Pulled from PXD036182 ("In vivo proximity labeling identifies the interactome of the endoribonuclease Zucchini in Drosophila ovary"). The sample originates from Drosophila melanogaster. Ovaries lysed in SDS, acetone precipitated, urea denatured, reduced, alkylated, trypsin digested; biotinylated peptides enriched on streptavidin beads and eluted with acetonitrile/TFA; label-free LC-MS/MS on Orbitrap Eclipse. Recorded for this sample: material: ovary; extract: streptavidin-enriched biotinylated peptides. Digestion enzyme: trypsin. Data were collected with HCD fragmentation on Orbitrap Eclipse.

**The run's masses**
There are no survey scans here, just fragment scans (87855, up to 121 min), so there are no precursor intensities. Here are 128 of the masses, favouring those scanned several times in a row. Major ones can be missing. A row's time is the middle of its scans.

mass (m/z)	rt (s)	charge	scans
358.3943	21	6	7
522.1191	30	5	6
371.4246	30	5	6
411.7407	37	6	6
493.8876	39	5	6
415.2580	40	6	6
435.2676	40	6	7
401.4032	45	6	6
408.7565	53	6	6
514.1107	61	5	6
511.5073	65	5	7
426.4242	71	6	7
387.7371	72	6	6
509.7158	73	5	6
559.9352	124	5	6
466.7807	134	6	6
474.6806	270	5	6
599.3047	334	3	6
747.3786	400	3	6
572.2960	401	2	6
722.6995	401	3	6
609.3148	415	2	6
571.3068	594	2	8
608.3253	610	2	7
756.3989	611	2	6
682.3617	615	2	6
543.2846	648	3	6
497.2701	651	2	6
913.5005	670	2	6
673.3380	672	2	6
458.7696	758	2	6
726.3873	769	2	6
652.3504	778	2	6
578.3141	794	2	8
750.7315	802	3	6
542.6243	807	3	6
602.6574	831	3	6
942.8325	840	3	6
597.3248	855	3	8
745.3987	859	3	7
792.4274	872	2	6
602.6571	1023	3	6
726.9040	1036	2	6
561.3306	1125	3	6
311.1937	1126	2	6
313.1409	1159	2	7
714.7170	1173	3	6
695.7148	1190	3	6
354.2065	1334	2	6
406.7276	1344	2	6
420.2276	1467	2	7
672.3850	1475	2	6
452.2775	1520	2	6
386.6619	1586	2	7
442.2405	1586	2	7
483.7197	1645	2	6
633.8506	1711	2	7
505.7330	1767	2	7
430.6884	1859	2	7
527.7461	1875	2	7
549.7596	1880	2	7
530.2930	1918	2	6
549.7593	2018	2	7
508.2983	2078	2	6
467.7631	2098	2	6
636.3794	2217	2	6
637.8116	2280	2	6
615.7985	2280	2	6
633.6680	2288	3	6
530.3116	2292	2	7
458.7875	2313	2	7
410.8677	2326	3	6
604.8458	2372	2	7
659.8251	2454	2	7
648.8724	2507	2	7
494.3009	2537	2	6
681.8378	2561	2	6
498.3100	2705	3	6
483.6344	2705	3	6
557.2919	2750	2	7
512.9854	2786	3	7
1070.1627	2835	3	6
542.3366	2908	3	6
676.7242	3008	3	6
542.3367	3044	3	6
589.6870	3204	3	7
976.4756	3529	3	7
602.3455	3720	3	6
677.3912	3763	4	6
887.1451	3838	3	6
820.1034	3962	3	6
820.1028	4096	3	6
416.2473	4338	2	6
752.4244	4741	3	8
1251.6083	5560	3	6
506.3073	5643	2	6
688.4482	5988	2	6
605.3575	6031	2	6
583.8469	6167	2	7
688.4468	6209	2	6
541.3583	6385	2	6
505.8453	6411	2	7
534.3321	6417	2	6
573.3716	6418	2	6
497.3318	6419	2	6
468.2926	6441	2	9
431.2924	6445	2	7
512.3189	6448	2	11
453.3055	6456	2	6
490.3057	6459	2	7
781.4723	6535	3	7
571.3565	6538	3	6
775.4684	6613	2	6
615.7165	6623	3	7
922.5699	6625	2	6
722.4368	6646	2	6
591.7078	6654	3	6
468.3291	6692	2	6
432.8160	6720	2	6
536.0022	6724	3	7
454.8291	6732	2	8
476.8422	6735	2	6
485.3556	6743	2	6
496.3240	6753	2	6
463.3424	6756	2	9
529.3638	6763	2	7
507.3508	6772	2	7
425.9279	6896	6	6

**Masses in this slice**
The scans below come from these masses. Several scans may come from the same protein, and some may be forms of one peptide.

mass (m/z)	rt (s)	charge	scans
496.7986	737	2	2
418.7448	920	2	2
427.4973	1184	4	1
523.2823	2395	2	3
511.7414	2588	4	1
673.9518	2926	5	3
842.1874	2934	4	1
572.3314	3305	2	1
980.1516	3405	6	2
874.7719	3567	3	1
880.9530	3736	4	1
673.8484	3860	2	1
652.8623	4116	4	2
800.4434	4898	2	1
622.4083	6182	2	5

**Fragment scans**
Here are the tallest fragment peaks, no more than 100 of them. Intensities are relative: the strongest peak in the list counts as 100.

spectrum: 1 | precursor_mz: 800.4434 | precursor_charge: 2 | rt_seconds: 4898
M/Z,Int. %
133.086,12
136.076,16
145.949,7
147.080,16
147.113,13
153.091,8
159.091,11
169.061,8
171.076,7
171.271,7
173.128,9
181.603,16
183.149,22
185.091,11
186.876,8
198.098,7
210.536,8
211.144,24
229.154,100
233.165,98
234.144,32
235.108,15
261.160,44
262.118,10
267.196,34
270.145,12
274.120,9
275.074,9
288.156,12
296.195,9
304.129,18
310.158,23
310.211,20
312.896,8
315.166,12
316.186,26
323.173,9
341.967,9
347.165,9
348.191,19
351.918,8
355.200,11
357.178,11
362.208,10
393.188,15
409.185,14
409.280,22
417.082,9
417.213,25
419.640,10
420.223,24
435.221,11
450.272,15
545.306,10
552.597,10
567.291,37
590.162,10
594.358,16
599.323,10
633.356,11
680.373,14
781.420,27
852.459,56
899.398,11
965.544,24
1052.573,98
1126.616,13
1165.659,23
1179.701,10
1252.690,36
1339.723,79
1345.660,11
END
Peak assignments: 147.113 -> y1+; 234.144 -> y2+; 420.223 -> y3+; 567.291 -> y4+; 680.373 -> y5+; 781.420 -> y6+; 852.459 -> y7+; 965.544 -> y8+; 1052.573 -> y9+; 1165.659 -> y10+; 1252.690 -> y11+; 1339.723 -> y12+; 261.160 -> b2+; 348.191 -> b3+; 435.221 -> b4+; 417.213 -> b4-H2O+; 233.165 -> a2+; 235.108 -> internal FS; 270.145 -> internal SSL-H2O; 274.120 -> internal WS; 288.156 -> internal SSL; 362.208 -> internal TLF; 159.091 -> immonium W
Peptide call: IFSSLSLATLFWSK (0.99)
From: Dynein axonemal assembly factor 5 (Dnaaf5, Q8INF7)

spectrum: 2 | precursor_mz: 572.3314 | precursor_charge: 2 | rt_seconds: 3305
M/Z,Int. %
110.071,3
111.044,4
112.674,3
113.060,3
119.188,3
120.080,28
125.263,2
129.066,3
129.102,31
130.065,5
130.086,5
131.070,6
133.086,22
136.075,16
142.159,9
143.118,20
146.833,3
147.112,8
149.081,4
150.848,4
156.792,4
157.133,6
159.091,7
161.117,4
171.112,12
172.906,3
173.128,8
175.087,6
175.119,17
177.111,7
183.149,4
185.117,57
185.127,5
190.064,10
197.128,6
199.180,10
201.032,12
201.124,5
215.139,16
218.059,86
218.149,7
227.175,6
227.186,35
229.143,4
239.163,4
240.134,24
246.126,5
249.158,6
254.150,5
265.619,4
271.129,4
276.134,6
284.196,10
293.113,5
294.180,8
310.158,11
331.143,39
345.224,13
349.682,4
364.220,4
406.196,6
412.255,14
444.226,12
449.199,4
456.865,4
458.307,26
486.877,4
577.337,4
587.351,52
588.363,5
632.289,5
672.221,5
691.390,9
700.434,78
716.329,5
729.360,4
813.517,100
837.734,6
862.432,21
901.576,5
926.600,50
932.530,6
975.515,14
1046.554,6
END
Peak assignments: 175.119 -> y1+; 345.224 -> y3+; 458.307 -> y4+; 587.351 -> y5+; 294.180 -> y5++; 700.434 -> y6+; 813.517 -> y7+; 926.600 -> y8+; 218.059 -> b2+; 331.143 -> b3+; 444.226 -> b4+; 190.064 -> a2+; 199.180 -> internal IL-CO; 227.175 -> internal IL
Peptide call: GC[Carbamidomethyl]ILIELGLR (0.99)
From: Golgi phosphoprotein 3 homolog sauron (sau, Q9VQ93)
Apparently also in the isolation window: VAIYEYLFK (2+), giving 147.112 -> y1+; 171.112 -> b2+; 284.196 -> b3+; 862.432 -> y6+; 975.515 -> y7+; 1046.554 -> y8+

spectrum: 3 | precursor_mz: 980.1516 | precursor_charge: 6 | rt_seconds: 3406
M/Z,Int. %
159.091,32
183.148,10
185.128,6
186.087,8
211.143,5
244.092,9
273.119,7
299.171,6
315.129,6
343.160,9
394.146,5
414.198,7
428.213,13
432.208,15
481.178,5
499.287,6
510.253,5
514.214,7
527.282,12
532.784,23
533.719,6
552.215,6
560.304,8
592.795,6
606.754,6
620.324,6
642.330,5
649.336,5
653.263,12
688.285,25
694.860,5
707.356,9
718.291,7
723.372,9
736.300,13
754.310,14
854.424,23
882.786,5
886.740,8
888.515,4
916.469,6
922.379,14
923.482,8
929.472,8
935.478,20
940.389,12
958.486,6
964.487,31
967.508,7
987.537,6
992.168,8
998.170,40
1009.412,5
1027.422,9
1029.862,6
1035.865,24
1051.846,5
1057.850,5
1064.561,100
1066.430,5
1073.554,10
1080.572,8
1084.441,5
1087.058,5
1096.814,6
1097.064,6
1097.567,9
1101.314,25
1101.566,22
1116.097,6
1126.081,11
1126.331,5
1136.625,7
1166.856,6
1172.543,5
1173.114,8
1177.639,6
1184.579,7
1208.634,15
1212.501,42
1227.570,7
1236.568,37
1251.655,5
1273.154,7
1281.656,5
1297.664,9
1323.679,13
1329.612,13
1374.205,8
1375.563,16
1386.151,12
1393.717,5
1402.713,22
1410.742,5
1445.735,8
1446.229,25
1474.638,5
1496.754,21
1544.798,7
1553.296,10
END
Peak assignments: none made
Peptide call: no peptide assigned

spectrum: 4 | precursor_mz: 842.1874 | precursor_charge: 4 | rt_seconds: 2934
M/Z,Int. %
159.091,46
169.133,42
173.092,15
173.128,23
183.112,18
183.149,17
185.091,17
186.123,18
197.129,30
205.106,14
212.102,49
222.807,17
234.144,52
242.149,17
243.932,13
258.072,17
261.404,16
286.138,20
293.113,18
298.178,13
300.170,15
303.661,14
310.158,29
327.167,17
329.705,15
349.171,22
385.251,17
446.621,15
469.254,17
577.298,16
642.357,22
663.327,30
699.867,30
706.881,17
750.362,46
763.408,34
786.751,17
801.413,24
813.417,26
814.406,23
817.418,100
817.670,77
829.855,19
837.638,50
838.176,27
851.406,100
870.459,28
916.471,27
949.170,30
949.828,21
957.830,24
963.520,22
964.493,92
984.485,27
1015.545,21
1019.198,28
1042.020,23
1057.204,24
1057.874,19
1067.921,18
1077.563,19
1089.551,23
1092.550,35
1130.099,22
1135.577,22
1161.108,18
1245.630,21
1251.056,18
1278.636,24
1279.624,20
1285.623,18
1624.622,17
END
Peak assignments: 234.144 -> y2+; 349.171 -> y3+; 663.327 -> y6+; 750.362 -> y7+; 851.406 -> y8+; 964.493 -> y9+; 1092.550 -> y10+; 1278.636 -> y11+; 1042.020 -> y18++; 1019.198 -> y25+++; 1057.204 -> y26+++; 1089.551 -> y27+++; 817.418 -> y27++++; 197.129 -> b2+; 642.357 -> b10++; 699.867 -> b11++; 870.459 -> b14++; 801.413 -> b19+++; 1161.108 -> y20-H2O++; 169.133 -> a2+; 286.138 -> internal IDG; 159.091 -> immonium W; 817.670 -> y27++++ iso1
Peptide call: VPNWFLNRQKDIIDGKYWQLTSSNLDSK (0.99)
From: Small ribosomal subunit protein uS13 (RpS18, P41094)

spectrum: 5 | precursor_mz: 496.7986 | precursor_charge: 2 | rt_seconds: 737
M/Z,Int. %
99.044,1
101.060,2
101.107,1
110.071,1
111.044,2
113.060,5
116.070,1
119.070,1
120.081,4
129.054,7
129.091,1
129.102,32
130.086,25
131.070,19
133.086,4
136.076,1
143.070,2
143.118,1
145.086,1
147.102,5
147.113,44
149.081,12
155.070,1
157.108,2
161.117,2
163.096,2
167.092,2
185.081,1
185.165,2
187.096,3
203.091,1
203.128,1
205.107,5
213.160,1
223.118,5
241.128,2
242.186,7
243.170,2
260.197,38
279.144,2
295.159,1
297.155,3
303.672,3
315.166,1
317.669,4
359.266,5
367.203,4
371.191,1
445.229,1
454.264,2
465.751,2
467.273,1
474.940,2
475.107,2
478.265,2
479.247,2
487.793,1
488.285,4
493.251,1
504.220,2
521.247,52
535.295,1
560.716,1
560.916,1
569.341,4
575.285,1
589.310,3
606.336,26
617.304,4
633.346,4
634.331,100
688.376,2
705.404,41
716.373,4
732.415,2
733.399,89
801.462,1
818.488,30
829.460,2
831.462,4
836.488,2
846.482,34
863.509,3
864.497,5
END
Peak assignments: 147.113 -> y1+; 260.197 -> y2+; 359.266 -> y3+; 836.488 -> y7+; 521.247 -> b4+; 634.331 -> b5+; 317.669 -> b5++; 733.399 -> b6+; 367.203 -> b6++; 846.482 -> b7+; 129.102 -> y1-H2O+; 130.086 -> y1-NH3+; 242.186 -> y2-H2O+; 243.170 -> y2-NH3+; 504.220 -> b4-NH3+; 617.304 -> b5-NH3+; 716.373 -> b6-NH3+; 829.460 -> b7-NH3+; 493.251 -> a4+; 606.336 -> a5+; 705.404 -> a6+; 818.488 -> a7+; 487.793 -> parent-H2O++; 488.285 -> parent-NH3++; 185.165 -> internal IV-CO; 213.160 -> internal IV; 297.155 -> internal SNI-H2O; 315.166 -> internal SNI; 101.107 -> immonium K; 136.076 -> immonium Y
Peptide call: RYSNIVLK (0.99)
From: Small ribosomal subunit protein uS13 (RpS18, P41094)

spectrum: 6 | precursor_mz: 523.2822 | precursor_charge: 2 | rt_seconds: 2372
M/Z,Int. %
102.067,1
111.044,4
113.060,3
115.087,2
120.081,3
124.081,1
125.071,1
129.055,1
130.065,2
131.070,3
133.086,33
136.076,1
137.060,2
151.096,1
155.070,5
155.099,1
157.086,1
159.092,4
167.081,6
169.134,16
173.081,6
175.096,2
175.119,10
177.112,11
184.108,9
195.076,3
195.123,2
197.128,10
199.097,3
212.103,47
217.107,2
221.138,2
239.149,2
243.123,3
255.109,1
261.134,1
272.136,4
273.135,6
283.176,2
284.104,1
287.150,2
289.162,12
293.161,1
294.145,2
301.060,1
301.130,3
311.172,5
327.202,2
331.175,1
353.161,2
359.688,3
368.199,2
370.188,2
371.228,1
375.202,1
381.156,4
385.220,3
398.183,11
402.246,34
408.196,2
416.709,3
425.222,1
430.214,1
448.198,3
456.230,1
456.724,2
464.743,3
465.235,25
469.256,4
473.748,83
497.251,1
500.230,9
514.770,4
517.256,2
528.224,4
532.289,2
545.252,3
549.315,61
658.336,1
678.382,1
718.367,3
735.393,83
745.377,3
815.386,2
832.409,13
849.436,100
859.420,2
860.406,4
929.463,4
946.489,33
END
Peak assignments: 175.119 -> y1+; 289.162 -> y2+; 402.246 -> y3+; 549.315 -> y4+; 735.393 -> y5+; 368.199 -> y5++; 849.436 -> y6+; 425.222 -> y6++; 946.489 -> y7+; 473.748 -> y7++; 197.128 -> b2+; 311.172 -> b3+; 497.251 -> b4+; 272.136 -> y2-NH3+; 385.220 -> y3-NH3+; 532.289 -> y4-NH3+; 718.367 -> y5-NH3+; 359.688 -> y5-NH3++; 832.409 -> y6-NH3+; 416.709 -> y6-NH3++; 929.463 -> y7-NH3+; 465.235 -> y7-NH3++; 293.161 -> b3-H2O+; 294.145 -> b3-NH3+; 169.134 -> a2+; 283.176 -> a3+; 469.256 -> a4+; 514.770 -> parent-NH3++; 184.108 -> internal PN-CO; 212.103 -> internal PN; 273.135 -> internal NW-CO; 301.130 -> internal NW; 375.202 -> internal FLN; 398.183 -> internal PNW; 448.198 -> internal NWF; 545.252 -> internal PNWF; 658.336 -> internal PNWFL; 120.081 -> immonium F; 159.092 -> immonium W
Peptide call: VPNWFLNR (0.99)
From: Small ribosomal subunit protein uS13 (RpS18, P41094)

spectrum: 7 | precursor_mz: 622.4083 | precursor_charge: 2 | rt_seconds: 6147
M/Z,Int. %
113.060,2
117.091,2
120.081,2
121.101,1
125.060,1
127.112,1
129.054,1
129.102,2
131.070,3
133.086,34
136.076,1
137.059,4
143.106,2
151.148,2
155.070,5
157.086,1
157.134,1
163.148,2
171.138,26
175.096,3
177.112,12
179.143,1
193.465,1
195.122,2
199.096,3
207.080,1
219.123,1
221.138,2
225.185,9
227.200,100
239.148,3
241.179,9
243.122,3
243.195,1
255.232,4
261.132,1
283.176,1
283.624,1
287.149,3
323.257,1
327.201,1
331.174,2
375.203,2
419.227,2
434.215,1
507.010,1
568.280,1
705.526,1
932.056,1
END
Peak assignments: none made
Peptide call: no reliable match

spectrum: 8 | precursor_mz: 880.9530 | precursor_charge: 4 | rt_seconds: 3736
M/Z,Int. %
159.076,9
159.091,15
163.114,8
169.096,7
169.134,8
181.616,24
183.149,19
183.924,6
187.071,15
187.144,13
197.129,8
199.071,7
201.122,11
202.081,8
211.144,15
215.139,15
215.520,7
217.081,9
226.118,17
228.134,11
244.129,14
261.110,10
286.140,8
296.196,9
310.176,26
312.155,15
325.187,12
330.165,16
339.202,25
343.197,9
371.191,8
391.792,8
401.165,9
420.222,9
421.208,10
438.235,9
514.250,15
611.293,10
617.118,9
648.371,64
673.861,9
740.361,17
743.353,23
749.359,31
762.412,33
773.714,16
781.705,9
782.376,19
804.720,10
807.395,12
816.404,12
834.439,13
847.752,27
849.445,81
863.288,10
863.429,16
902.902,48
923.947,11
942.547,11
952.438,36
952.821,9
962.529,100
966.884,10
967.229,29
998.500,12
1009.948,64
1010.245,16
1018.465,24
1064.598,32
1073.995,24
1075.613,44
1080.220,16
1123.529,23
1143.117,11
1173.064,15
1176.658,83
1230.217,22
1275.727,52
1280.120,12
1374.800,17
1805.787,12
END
Peak assignments: 310.176 -> y2+; 438.235 -> y3+; 648.371 -> y5+; 762.412 -> y6+; 849.445 -> y7+; 962.529 -> y8+; 1075.613 -> y9+; 1176.658 -> y10+; 1275.727 -> y11+; 1374.800 -> y12+; 834.439 -> y29++++; 187.071 -> b2+; 286.140 -> b3+; 401.165 -> b4+; 514.250 -> b5+; 902.902 -> b16++; 952.438 -> b17++; 1009.948 -> b18++; 1073.995 -> b19++; 1123.529 -> b20++; 749.359 -> b20+++; 1173.064 -> b21++; 782.376 -> b21+++; 1280.120 -> b23++; 420.222 -> y3-H2O+; 421.208 -> y3-NH3+; 159.076 -> a2+; 183.149 -> internal PL-CO; 187.144 -> internal LT-CO; 197.129 -> internal LT-H2O; 201.122 -> internal VT; 202.081 -> internal SN; 211.144 -> internal PL; 215.139 -> internal LT; 244.129 -> internal DK; 312.155 -> internal DLT-H2O; 325.187 -> internal NPL; 330.165 -> internal DLT; 339.202 -> internal PLQ; 343.197 -> internal VDK
Peptide call: ADVDLTKRAGEC[Carbamidomethyl]TEEEVDKVVTIISNPLQYK (0.99)
From: Small ribosomal subunit protein uS13 (RpS18, P41094)

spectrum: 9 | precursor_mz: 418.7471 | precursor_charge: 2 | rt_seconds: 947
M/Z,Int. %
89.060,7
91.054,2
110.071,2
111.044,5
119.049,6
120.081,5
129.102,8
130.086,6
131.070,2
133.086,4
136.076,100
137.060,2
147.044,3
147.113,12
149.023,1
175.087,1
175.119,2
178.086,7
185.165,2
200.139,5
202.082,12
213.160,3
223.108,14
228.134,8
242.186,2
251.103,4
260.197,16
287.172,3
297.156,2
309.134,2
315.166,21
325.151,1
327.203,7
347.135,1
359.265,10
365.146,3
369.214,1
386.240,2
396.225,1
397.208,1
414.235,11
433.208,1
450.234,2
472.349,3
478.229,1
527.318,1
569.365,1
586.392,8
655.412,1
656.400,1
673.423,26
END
Relative to scan 5, this peptide measures about 156.10 Da lighter. The peaks in common include scan 5's y1+, y2+ and y3+. Shifted by that mass: scan 5's b4+ to 365.146 (b3+ here), b5+ to 478.229 (b4+ here).
Peak assignments: 147.113 -> y1+; 260.197 -> y2+; 359.265 -> y3+; 472.349 -> y4+; 586.392 -> y5+; 673.423 -> y6+; 251.103 -> b2+; 365.146 -> b3+; 478.229 -> b4+; 129.102 -> y1-H2O+; 130.086 -> y1-NH3+; 242.186 -> y2-H2O+; 569.365 -> y5-NH3+; 655.412 -> y6-H2O+; 656.400 -> y6-NH3+; 347.135 -> b3-H2O+; 223.108 -> a2+; 450.234 -> a4+; 185.165 -> internal IV-CO; 200.139 -> internal NI-CO; 202.082 -> internal SN; 213.160 -> internal IV; 228.134 -> internal NI; 297.156 -> internal SNI-H2O; 315.166 -> internal SNI; 327.203 -> internal NIV; 414.235 -> internal SNIV; 136.076 -> immonium Y
Peptide call: YSNIVLK (0.99)
From: Small ribosomal subunit protein uS13 (RpS18, P41094)

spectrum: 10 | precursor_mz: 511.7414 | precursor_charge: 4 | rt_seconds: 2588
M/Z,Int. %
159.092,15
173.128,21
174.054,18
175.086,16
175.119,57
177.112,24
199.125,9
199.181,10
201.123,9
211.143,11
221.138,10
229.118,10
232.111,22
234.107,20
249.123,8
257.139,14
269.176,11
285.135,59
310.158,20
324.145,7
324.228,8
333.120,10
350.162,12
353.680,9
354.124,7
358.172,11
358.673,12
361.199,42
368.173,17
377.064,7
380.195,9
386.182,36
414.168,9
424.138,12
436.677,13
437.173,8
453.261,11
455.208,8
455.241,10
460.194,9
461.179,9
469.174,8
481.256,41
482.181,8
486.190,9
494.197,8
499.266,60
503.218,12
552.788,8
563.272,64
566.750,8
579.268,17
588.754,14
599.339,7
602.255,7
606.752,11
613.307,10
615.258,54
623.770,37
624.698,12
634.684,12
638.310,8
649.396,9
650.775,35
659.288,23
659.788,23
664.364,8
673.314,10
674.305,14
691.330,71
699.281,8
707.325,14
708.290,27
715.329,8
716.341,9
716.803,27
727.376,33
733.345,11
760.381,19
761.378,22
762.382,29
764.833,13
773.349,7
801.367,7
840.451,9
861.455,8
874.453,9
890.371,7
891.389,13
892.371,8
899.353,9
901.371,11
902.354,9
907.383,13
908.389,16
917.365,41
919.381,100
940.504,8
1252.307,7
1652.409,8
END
Peak assignments: none made
Peptide call: no confident match

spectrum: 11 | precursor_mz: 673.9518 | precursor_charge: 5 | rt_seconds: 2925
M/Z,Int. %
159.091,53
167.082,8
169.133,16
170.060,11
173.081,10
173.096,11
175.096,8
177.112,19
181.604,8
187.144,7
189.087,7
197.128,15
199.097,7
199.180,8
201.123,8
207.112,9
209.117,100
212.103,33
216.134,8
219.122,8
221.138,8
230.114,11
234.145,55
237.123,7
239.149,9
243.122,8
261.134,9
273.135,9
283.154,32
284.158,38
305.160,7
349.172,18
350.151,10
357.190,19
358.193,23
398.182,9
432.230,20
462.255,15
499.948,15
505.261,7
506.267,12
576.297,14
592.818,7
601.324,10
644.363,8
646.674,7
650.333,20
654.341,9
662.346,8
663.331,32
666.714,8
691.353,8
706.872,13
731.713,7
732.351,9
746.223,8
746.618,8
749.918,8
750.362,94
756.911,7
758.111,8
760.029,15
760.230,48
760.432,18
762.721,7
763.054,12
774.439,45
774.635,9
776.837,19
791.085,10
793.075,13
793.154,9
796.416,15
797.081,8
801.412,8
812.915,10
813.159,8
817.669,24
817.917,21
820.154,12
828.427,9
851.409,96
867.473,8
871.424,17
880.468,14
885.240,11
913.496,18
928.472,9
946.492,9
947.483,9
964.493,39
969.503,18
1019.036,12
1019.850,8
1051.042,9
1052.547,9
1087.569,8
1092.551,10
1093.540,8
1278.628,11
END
The same neutral mass as scan 4, in a different charge state and at about the same time. The peaks in common include scan 4's y2+, y3+, y6+, y7+, y8+, y9+, y10+ and y11+.
Peak assignments: 234.145 -> y2+; 349.172 -> y3+; 462.255 -> y4+; 576.297 -> y5+; 663.331 -> y6+; 750.362 -> y7+; 851.409 -> y8+; 964.493 -> y9+; 1092.551 -> y10+; 1278.628 -> y11+; 871.424 -> y15++; 197.128 -> b2+; 801.412 -> b19+++; 216.134 -> y2-H2O+; 732.351 -> y7-H2O+; 691.353 -> b11-NH3++; 169.133 -> a2+; 398.182 -> internal PNW; 159.091 -> immonium W
Peptide call: VPNWFLNRQKDIIDGKYWQLTSSNLDSK (0.90)
From: Small ribosomal subunit protein uS13 (RpS18, P41094)

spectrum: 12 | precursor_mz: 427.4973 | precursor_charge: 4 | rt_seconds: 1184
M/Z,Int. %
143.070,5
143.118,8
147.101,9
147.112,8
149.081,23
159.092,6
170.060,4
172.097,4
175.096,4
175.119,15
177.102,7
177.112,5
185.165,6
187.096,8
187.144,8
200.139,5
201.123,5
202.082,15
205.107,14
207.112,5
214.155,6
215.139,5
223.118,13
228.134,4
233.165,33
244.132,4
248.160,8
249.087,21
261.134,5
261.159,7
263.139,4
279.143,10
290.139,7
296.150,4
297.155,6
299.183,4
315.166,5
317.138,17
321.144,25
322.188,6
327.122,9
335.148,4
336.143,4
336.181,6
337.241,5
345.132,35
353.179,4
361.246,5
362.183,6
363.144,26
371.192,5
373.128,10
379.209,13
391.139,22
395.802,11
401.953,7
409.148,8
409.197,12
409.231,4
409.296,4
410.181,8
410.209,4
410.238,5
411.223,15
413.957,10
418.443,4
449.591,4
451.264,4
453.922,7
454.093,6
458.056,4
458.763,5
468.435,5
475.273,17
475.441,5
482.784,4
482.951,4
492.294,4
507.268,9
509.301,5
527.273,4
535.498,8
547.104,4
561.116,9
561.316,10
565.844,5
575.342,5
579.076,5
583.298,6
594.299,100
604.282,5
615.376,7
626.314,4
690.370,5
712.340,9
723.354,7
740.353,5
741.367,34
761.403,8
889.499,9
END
Peak assignments: 147.112 -> y1+; 248.160 -> y2+; 361.246 -> y3+; 575.342 -> y5+; 761.403 -> y7+; 889.499 -> y8+; 565.844 -> y10++; 615.376 -> y11++; 690.370 -> b6+; 509.301 -> b9++; 449.591 -> b12+++
Peptide call: YSNIVLKKADVDLTK (0.90)
From: Small ribosomal subunit protein uS13 (RpS18, P41094)

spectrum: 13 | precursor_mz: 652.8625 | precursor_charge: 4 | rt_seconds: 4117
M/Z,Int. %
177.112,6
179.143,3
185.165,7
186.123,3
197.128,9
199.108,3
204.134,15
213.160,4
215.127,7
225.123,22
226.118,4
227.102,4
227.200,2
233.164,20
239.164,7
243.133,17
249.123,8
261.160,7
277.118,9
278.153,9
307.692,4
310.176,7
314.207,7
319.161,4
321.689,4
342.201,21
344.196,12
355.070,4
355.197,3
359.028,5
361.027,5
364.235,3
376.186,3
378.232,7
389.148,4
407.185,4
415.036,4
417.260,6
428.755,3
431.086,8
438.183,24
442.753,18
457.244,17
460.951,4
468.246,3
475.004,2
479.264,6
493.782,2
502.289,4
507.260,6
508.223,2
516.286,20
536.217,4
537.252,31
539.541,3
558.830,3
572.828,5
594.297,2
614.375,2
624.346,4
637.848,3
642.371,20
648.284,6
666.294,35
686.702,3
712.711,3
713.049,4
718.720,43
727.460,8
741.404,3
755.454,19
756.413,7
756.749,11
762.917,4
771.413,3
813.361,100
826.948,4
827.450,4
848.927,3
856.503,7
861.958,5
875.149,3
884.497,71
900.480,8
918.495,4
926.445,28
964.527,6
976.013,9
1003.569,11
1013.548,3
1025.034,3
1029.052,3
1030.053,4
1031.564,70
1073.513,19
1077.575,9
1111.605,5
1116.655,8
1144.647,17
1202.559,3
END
Peak assignments: 204.134 -> y2+; 319.161 -> y3+; 637.848 -> y11++; 762.917 -> y13++; 826.948 -> y14++; 900.480 -> y15++; 964.527 -> y16++; 1029.052 -> y17++; 1077.575 -> y18++; 718.720 -> y18+++; 756.413 -> y19+++; 243.133 -> b2+; 342.201 -> b3+; 186.123 -> y2-H2O+; 225.123 -> b2-H2O+; 314.207 -> a3+; 756.749 -> y19+++ iso1; 827.450 -> y14++ iso1
Peptide call: [Acetyl]-SLVIPEKFQHILRIMNTNIDGK (0.99)
From: Small ribosomal subunit protein uS13 (RpS18, P41094)
Apparently also in the isolation window: FLRPQLEFIFEVC[Carbamidomethyl]MK (3+), giving 261.160 -> b2+; 278.153 -> y2+; 417.260 -> b3+; 438.183 -> y3+; 537.252 -> y4+; 642.371 -> b5+; 666.294 -> y5+; 755.454 -> b6+; 813.361 -> y6+; 884.497 -> b7+; 926.445 -> y7+; 1031.564 -> b8+; 1073.513 -> y8+; 1144.647 -> b9+; 1202.559 -> y9+

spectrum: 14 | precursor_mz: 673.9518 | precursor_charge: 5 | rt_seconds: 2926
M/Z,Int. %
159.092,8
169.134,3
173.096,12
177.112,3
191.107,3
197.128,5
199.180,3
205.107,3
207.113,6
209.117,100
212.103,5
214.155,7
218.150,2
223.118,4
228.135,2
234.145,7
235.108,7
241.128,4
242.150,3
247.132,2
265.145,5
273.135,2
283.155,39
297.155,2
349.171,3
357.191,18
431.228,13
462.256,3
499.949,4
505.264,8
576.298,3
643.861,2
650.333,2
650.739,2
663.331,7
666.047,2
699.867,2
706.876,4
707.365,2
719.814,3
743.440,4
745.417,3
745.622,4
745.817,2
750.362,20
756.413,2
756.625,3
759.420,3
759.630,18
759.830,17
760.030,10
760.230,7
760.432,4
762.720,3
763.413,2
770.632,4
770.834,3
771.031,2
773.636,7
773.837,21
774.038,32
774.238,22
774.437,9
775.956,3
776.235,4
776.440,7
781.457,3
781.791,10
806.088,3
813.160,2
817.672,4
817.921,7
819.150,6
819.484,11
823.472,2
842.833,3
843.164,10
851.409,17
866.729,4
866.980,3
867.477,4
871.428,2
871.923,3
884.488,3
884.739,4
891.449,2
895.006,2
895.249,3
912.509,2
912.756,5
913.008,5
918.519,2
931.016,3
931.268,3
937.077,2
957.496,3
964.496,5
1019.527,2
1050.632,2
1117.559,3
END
The same precursor as scan 11 and at about the same time. Shared peaks include scan 11's y3+, y4+, y5+, y6+, y7+, y8+, y9+ and y15++.
Peak assignments: 234.145 -> y2+; 349.171 -> y3+; 462.256 -> y4+; 576.298 -> y5+; 663.331 -> y6+; 750.362 -> y7+; 851.409 -> y8+; 964.496 -> y9+; 871.428 -> y15++; 197.128 -> b2+; 699.867 -> b11++; 756.413 -> b12++; 223.118 -> y4-NH3++; 169.134 -> a2+; 159.092 -> immonium W; 871.923 -> y15++ iso1
Peptide call: VPNWFLNRQKDIIDGKYWQLTSSNLDSK (0.90)
From: Small ribosomal subunit protein uS13 (RpS18, P41094)

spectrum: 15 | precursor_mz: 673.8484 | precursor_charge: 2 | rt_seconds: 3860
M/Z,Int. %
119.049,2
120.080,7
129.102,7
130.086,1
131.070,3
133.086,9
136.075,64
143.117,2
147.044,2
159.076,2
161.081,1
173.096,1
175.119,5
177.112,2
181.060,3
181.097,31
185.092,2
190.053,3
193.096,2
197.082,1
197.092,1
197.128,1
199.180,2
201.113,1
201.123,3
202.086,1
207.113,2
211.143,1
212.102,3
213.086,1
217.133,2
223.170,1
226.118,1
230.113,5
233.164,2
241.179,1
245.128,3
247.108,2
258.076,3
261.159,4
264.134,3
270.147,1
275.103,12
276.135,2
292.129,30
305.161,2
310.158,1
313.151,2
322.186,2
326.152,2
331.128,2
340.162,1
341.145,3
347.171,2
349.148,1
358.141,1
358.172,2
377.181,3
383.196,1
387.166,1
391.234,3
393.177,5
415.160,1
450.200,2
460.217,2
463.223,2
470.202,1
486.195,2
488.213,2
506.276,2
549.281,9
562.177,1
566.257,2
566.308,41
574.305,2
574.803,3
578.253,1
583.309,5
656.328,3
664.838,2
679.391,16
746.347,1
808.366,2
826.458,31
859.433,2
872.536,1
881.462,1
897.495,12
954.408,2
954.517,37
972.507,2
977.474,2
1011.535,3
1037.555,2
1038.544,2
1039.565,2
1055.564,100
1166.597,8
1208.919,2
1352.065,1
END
Peak assignments: 175.119 -> y1+; 322.186 -> y2+; 566.308 -> y4+; 679.391 -> y5+; 826.458 -> y6+; 897.495 -> y7+; 954.517 -> y8+; 1055.564 -> y9+; 292.129 -> b2+; 393.177 -> b3+; 450.200 -> b4+; 305.161 -> y2-NH3+; 549.281 -> y4-NH3+; 1037.555 -> y9-H2O+; 1038.544 -> y9-NH3+; 1166.597 -> y10-NH3+; 583.309 -> y10-H2O++; 275.103 -> b2-NH3+; 264.134 -> a2+; 664.838 -> parent-H2O++; 159.076 -> internal TG; 211.143 -> internal LP; 212.102 -> internal QT-H2O; 217.133 -> internal PF-CO; 230.113 -> internal QT; 233.164 -> internal FL-CO; 245.128 -> internal PF; 261.159 -> internal FL; 276.135 -> internal GAF; 358.172 -> internal QTGA; 377.181 -> internal TGAF; 120.080 -> immonium F; 136.075 -> immonium Y
Peptide call: YQTGAFLPFFR (0.99)
From: Glucosidase II subunit alpha (GCS2alpha, Q7KMM4)

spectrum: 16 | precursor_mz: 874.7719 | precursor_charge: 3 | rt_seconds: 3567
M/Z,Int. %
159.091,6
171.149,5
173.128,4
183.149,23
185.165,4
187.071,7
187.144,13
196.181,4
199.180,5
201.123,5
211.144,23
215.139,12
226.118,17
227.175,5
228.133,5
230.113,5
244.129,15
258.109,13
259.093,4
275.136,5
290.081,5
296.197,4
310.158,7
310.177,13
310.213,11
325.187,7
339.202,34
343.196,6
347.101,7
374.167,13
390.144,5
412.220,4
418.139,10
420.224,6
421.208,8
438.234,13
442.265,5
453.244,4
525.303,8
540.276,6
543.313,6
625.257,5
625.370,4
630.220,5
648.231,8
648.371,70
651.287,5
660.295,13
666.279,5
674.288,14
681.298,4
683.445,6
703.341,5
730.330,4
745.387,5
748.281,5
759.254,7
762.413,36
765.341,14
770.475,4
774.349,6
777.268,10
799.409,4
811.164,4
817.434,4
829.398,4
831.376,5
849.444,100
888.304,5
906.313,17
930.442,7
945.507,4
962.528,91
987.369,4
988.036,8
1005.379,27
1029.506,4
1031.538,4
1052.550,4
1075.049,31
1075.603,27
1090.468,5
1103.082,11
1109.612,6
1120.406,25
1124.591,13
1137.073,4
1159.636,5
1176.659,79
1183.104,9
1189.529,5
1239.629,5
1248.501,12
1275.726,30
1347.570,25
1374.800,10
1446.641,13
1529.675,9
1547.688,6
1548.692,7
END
Against scan 8, the neutral mass is about 898.49 Da lighter. Recurring here: that scan's y5+, y6+, y7+, y8+, y9+, y10+, y11+ and y12+. Moved by the same mass, divided by the ion's charge: that scan's b20++ to 674.288 (b12++ here).
Peak assignments: 310.177 -> y2+; 438.234 -> y3+; 648.371 -> y5+; 762.413 -> y6+; 849.444 -> y7+; 962.528 -> y8+; 1075.603 -> y9+; 1176.659 -> y10+; 1275.726 -> y11+; 1374.800 -> y12+; 988.036 -> y17++; 1052.550 -> y18++; 1103.082 -> y19++; 1183.104 -> y20++; 258.109 -> b3+; 418.139 -> b4+; 648.231 -> b6+; 777.268 -> b7+; 906.313 -> b8+; 1005.379 -> b9+; 1120.406 -> b10+; 1248.501 -> b11+; 1347.570 -> b12+; 674.288 -> b12++; 1446.641 -> b13+; 1547.688 -> b14+; 774.349 -> b14++; 420.224 -> y3-H2O+; 421.208 -> y3-NH3+; 745.387 -> y6-NH3+; 945.507 -> y8-NH3+; 1159.636 -> y10-NH3+; 630.220 -> b6-H2O+; 759.254 -> b7-H2O+; 888.304 -> b8-H2O+; 987.369 -> b9-H2O+; 1529.675 -> b14-H2O+; 765.341 -> b14-H2O++; 230.113 -> a3+; 390.144 -> a4+; 173.128 -> internal VT-CO; 183.149 -> internal PL-CO; 187.071 -> internal GE; 187.144 -> internal TI-CO; 199.180 -> internal II-CO; 201.123 -> internal VT; 211.144 -> internal PL; 215.139 -> internal TI; 227.175 -> internal II; 244.129 -> internal DK; 259.093 -> internal EE; 290.081 -> internal EC[Carbamidomethyl]; 325.187 -> internal NPL; 339.202 -> internal PLQ; 343.196 -> internal VDK; 347.101 -> internal GEC[Carbamidomethyl]; 412.220 -> internal ISNP; 442.265 -> internal VDKV; 453.244 -> internal NPLQ; 1548.692 -> b14+ iso1
Peptide call: AGEC[Carbamidomethyl]TEEEVDKVVTIISNPLQYK (0.99)
From: Small ribosomal subunit protein uS13 (RpS18, P41094)

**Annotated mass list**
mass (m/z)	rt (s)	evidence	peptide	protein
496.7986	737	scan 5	RYSNIVLK	RpS18
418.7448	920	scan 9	YSNIVLK	RpS18
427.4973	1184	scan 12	YSNIVLKKADVDLTK	RpS18
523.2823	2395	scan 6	VPNWFLNR	RpS18
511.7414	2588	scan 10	unknown	-
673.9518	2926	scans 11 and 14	VPNWFLNRQKDIIDGKYWQLTSSNLDSK	RpS18
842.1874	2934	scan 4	VPNWFLNRQKDIIDGKYWQLTSSNLDSK	RpS18
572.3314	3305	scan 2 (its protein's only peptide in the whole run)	GC[Carbamidomethyl]ILIELGLR	sau (rests on one peptide)
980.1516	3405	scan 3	unknown	-
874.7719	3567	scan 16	AGEC[Carbamidomethyl]TEEEVDKVVTIISNPLQYK	RpS18
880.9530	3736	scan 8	ADVDLTKRAGEC[Carbamidomethyl]TEEEVDKVVTIISNPLQYK	RpS18
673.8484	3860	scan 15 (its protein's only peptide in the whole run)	YQTGAFLPFFR	GCS2alpha (rests on one peptide)
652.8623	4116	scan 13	[Acetyl]-SLVIPEKFQHILRIMNTNIDGK	RpS18
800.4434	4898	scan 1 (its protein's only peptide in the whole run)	IFSSLSLATLFWSK	Dnaaf5 (rests on one peptide)
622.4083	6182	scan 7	unknown	-

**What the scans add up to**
- Scans 4, 5, 6, 8, 9, 11, 12, 13, 14 and 16: 8 peptides of Small ribosomal subunit protein uS13 (RpS18, P41094). These scans cover residues 2-23 and 39-106 of its 152 residues.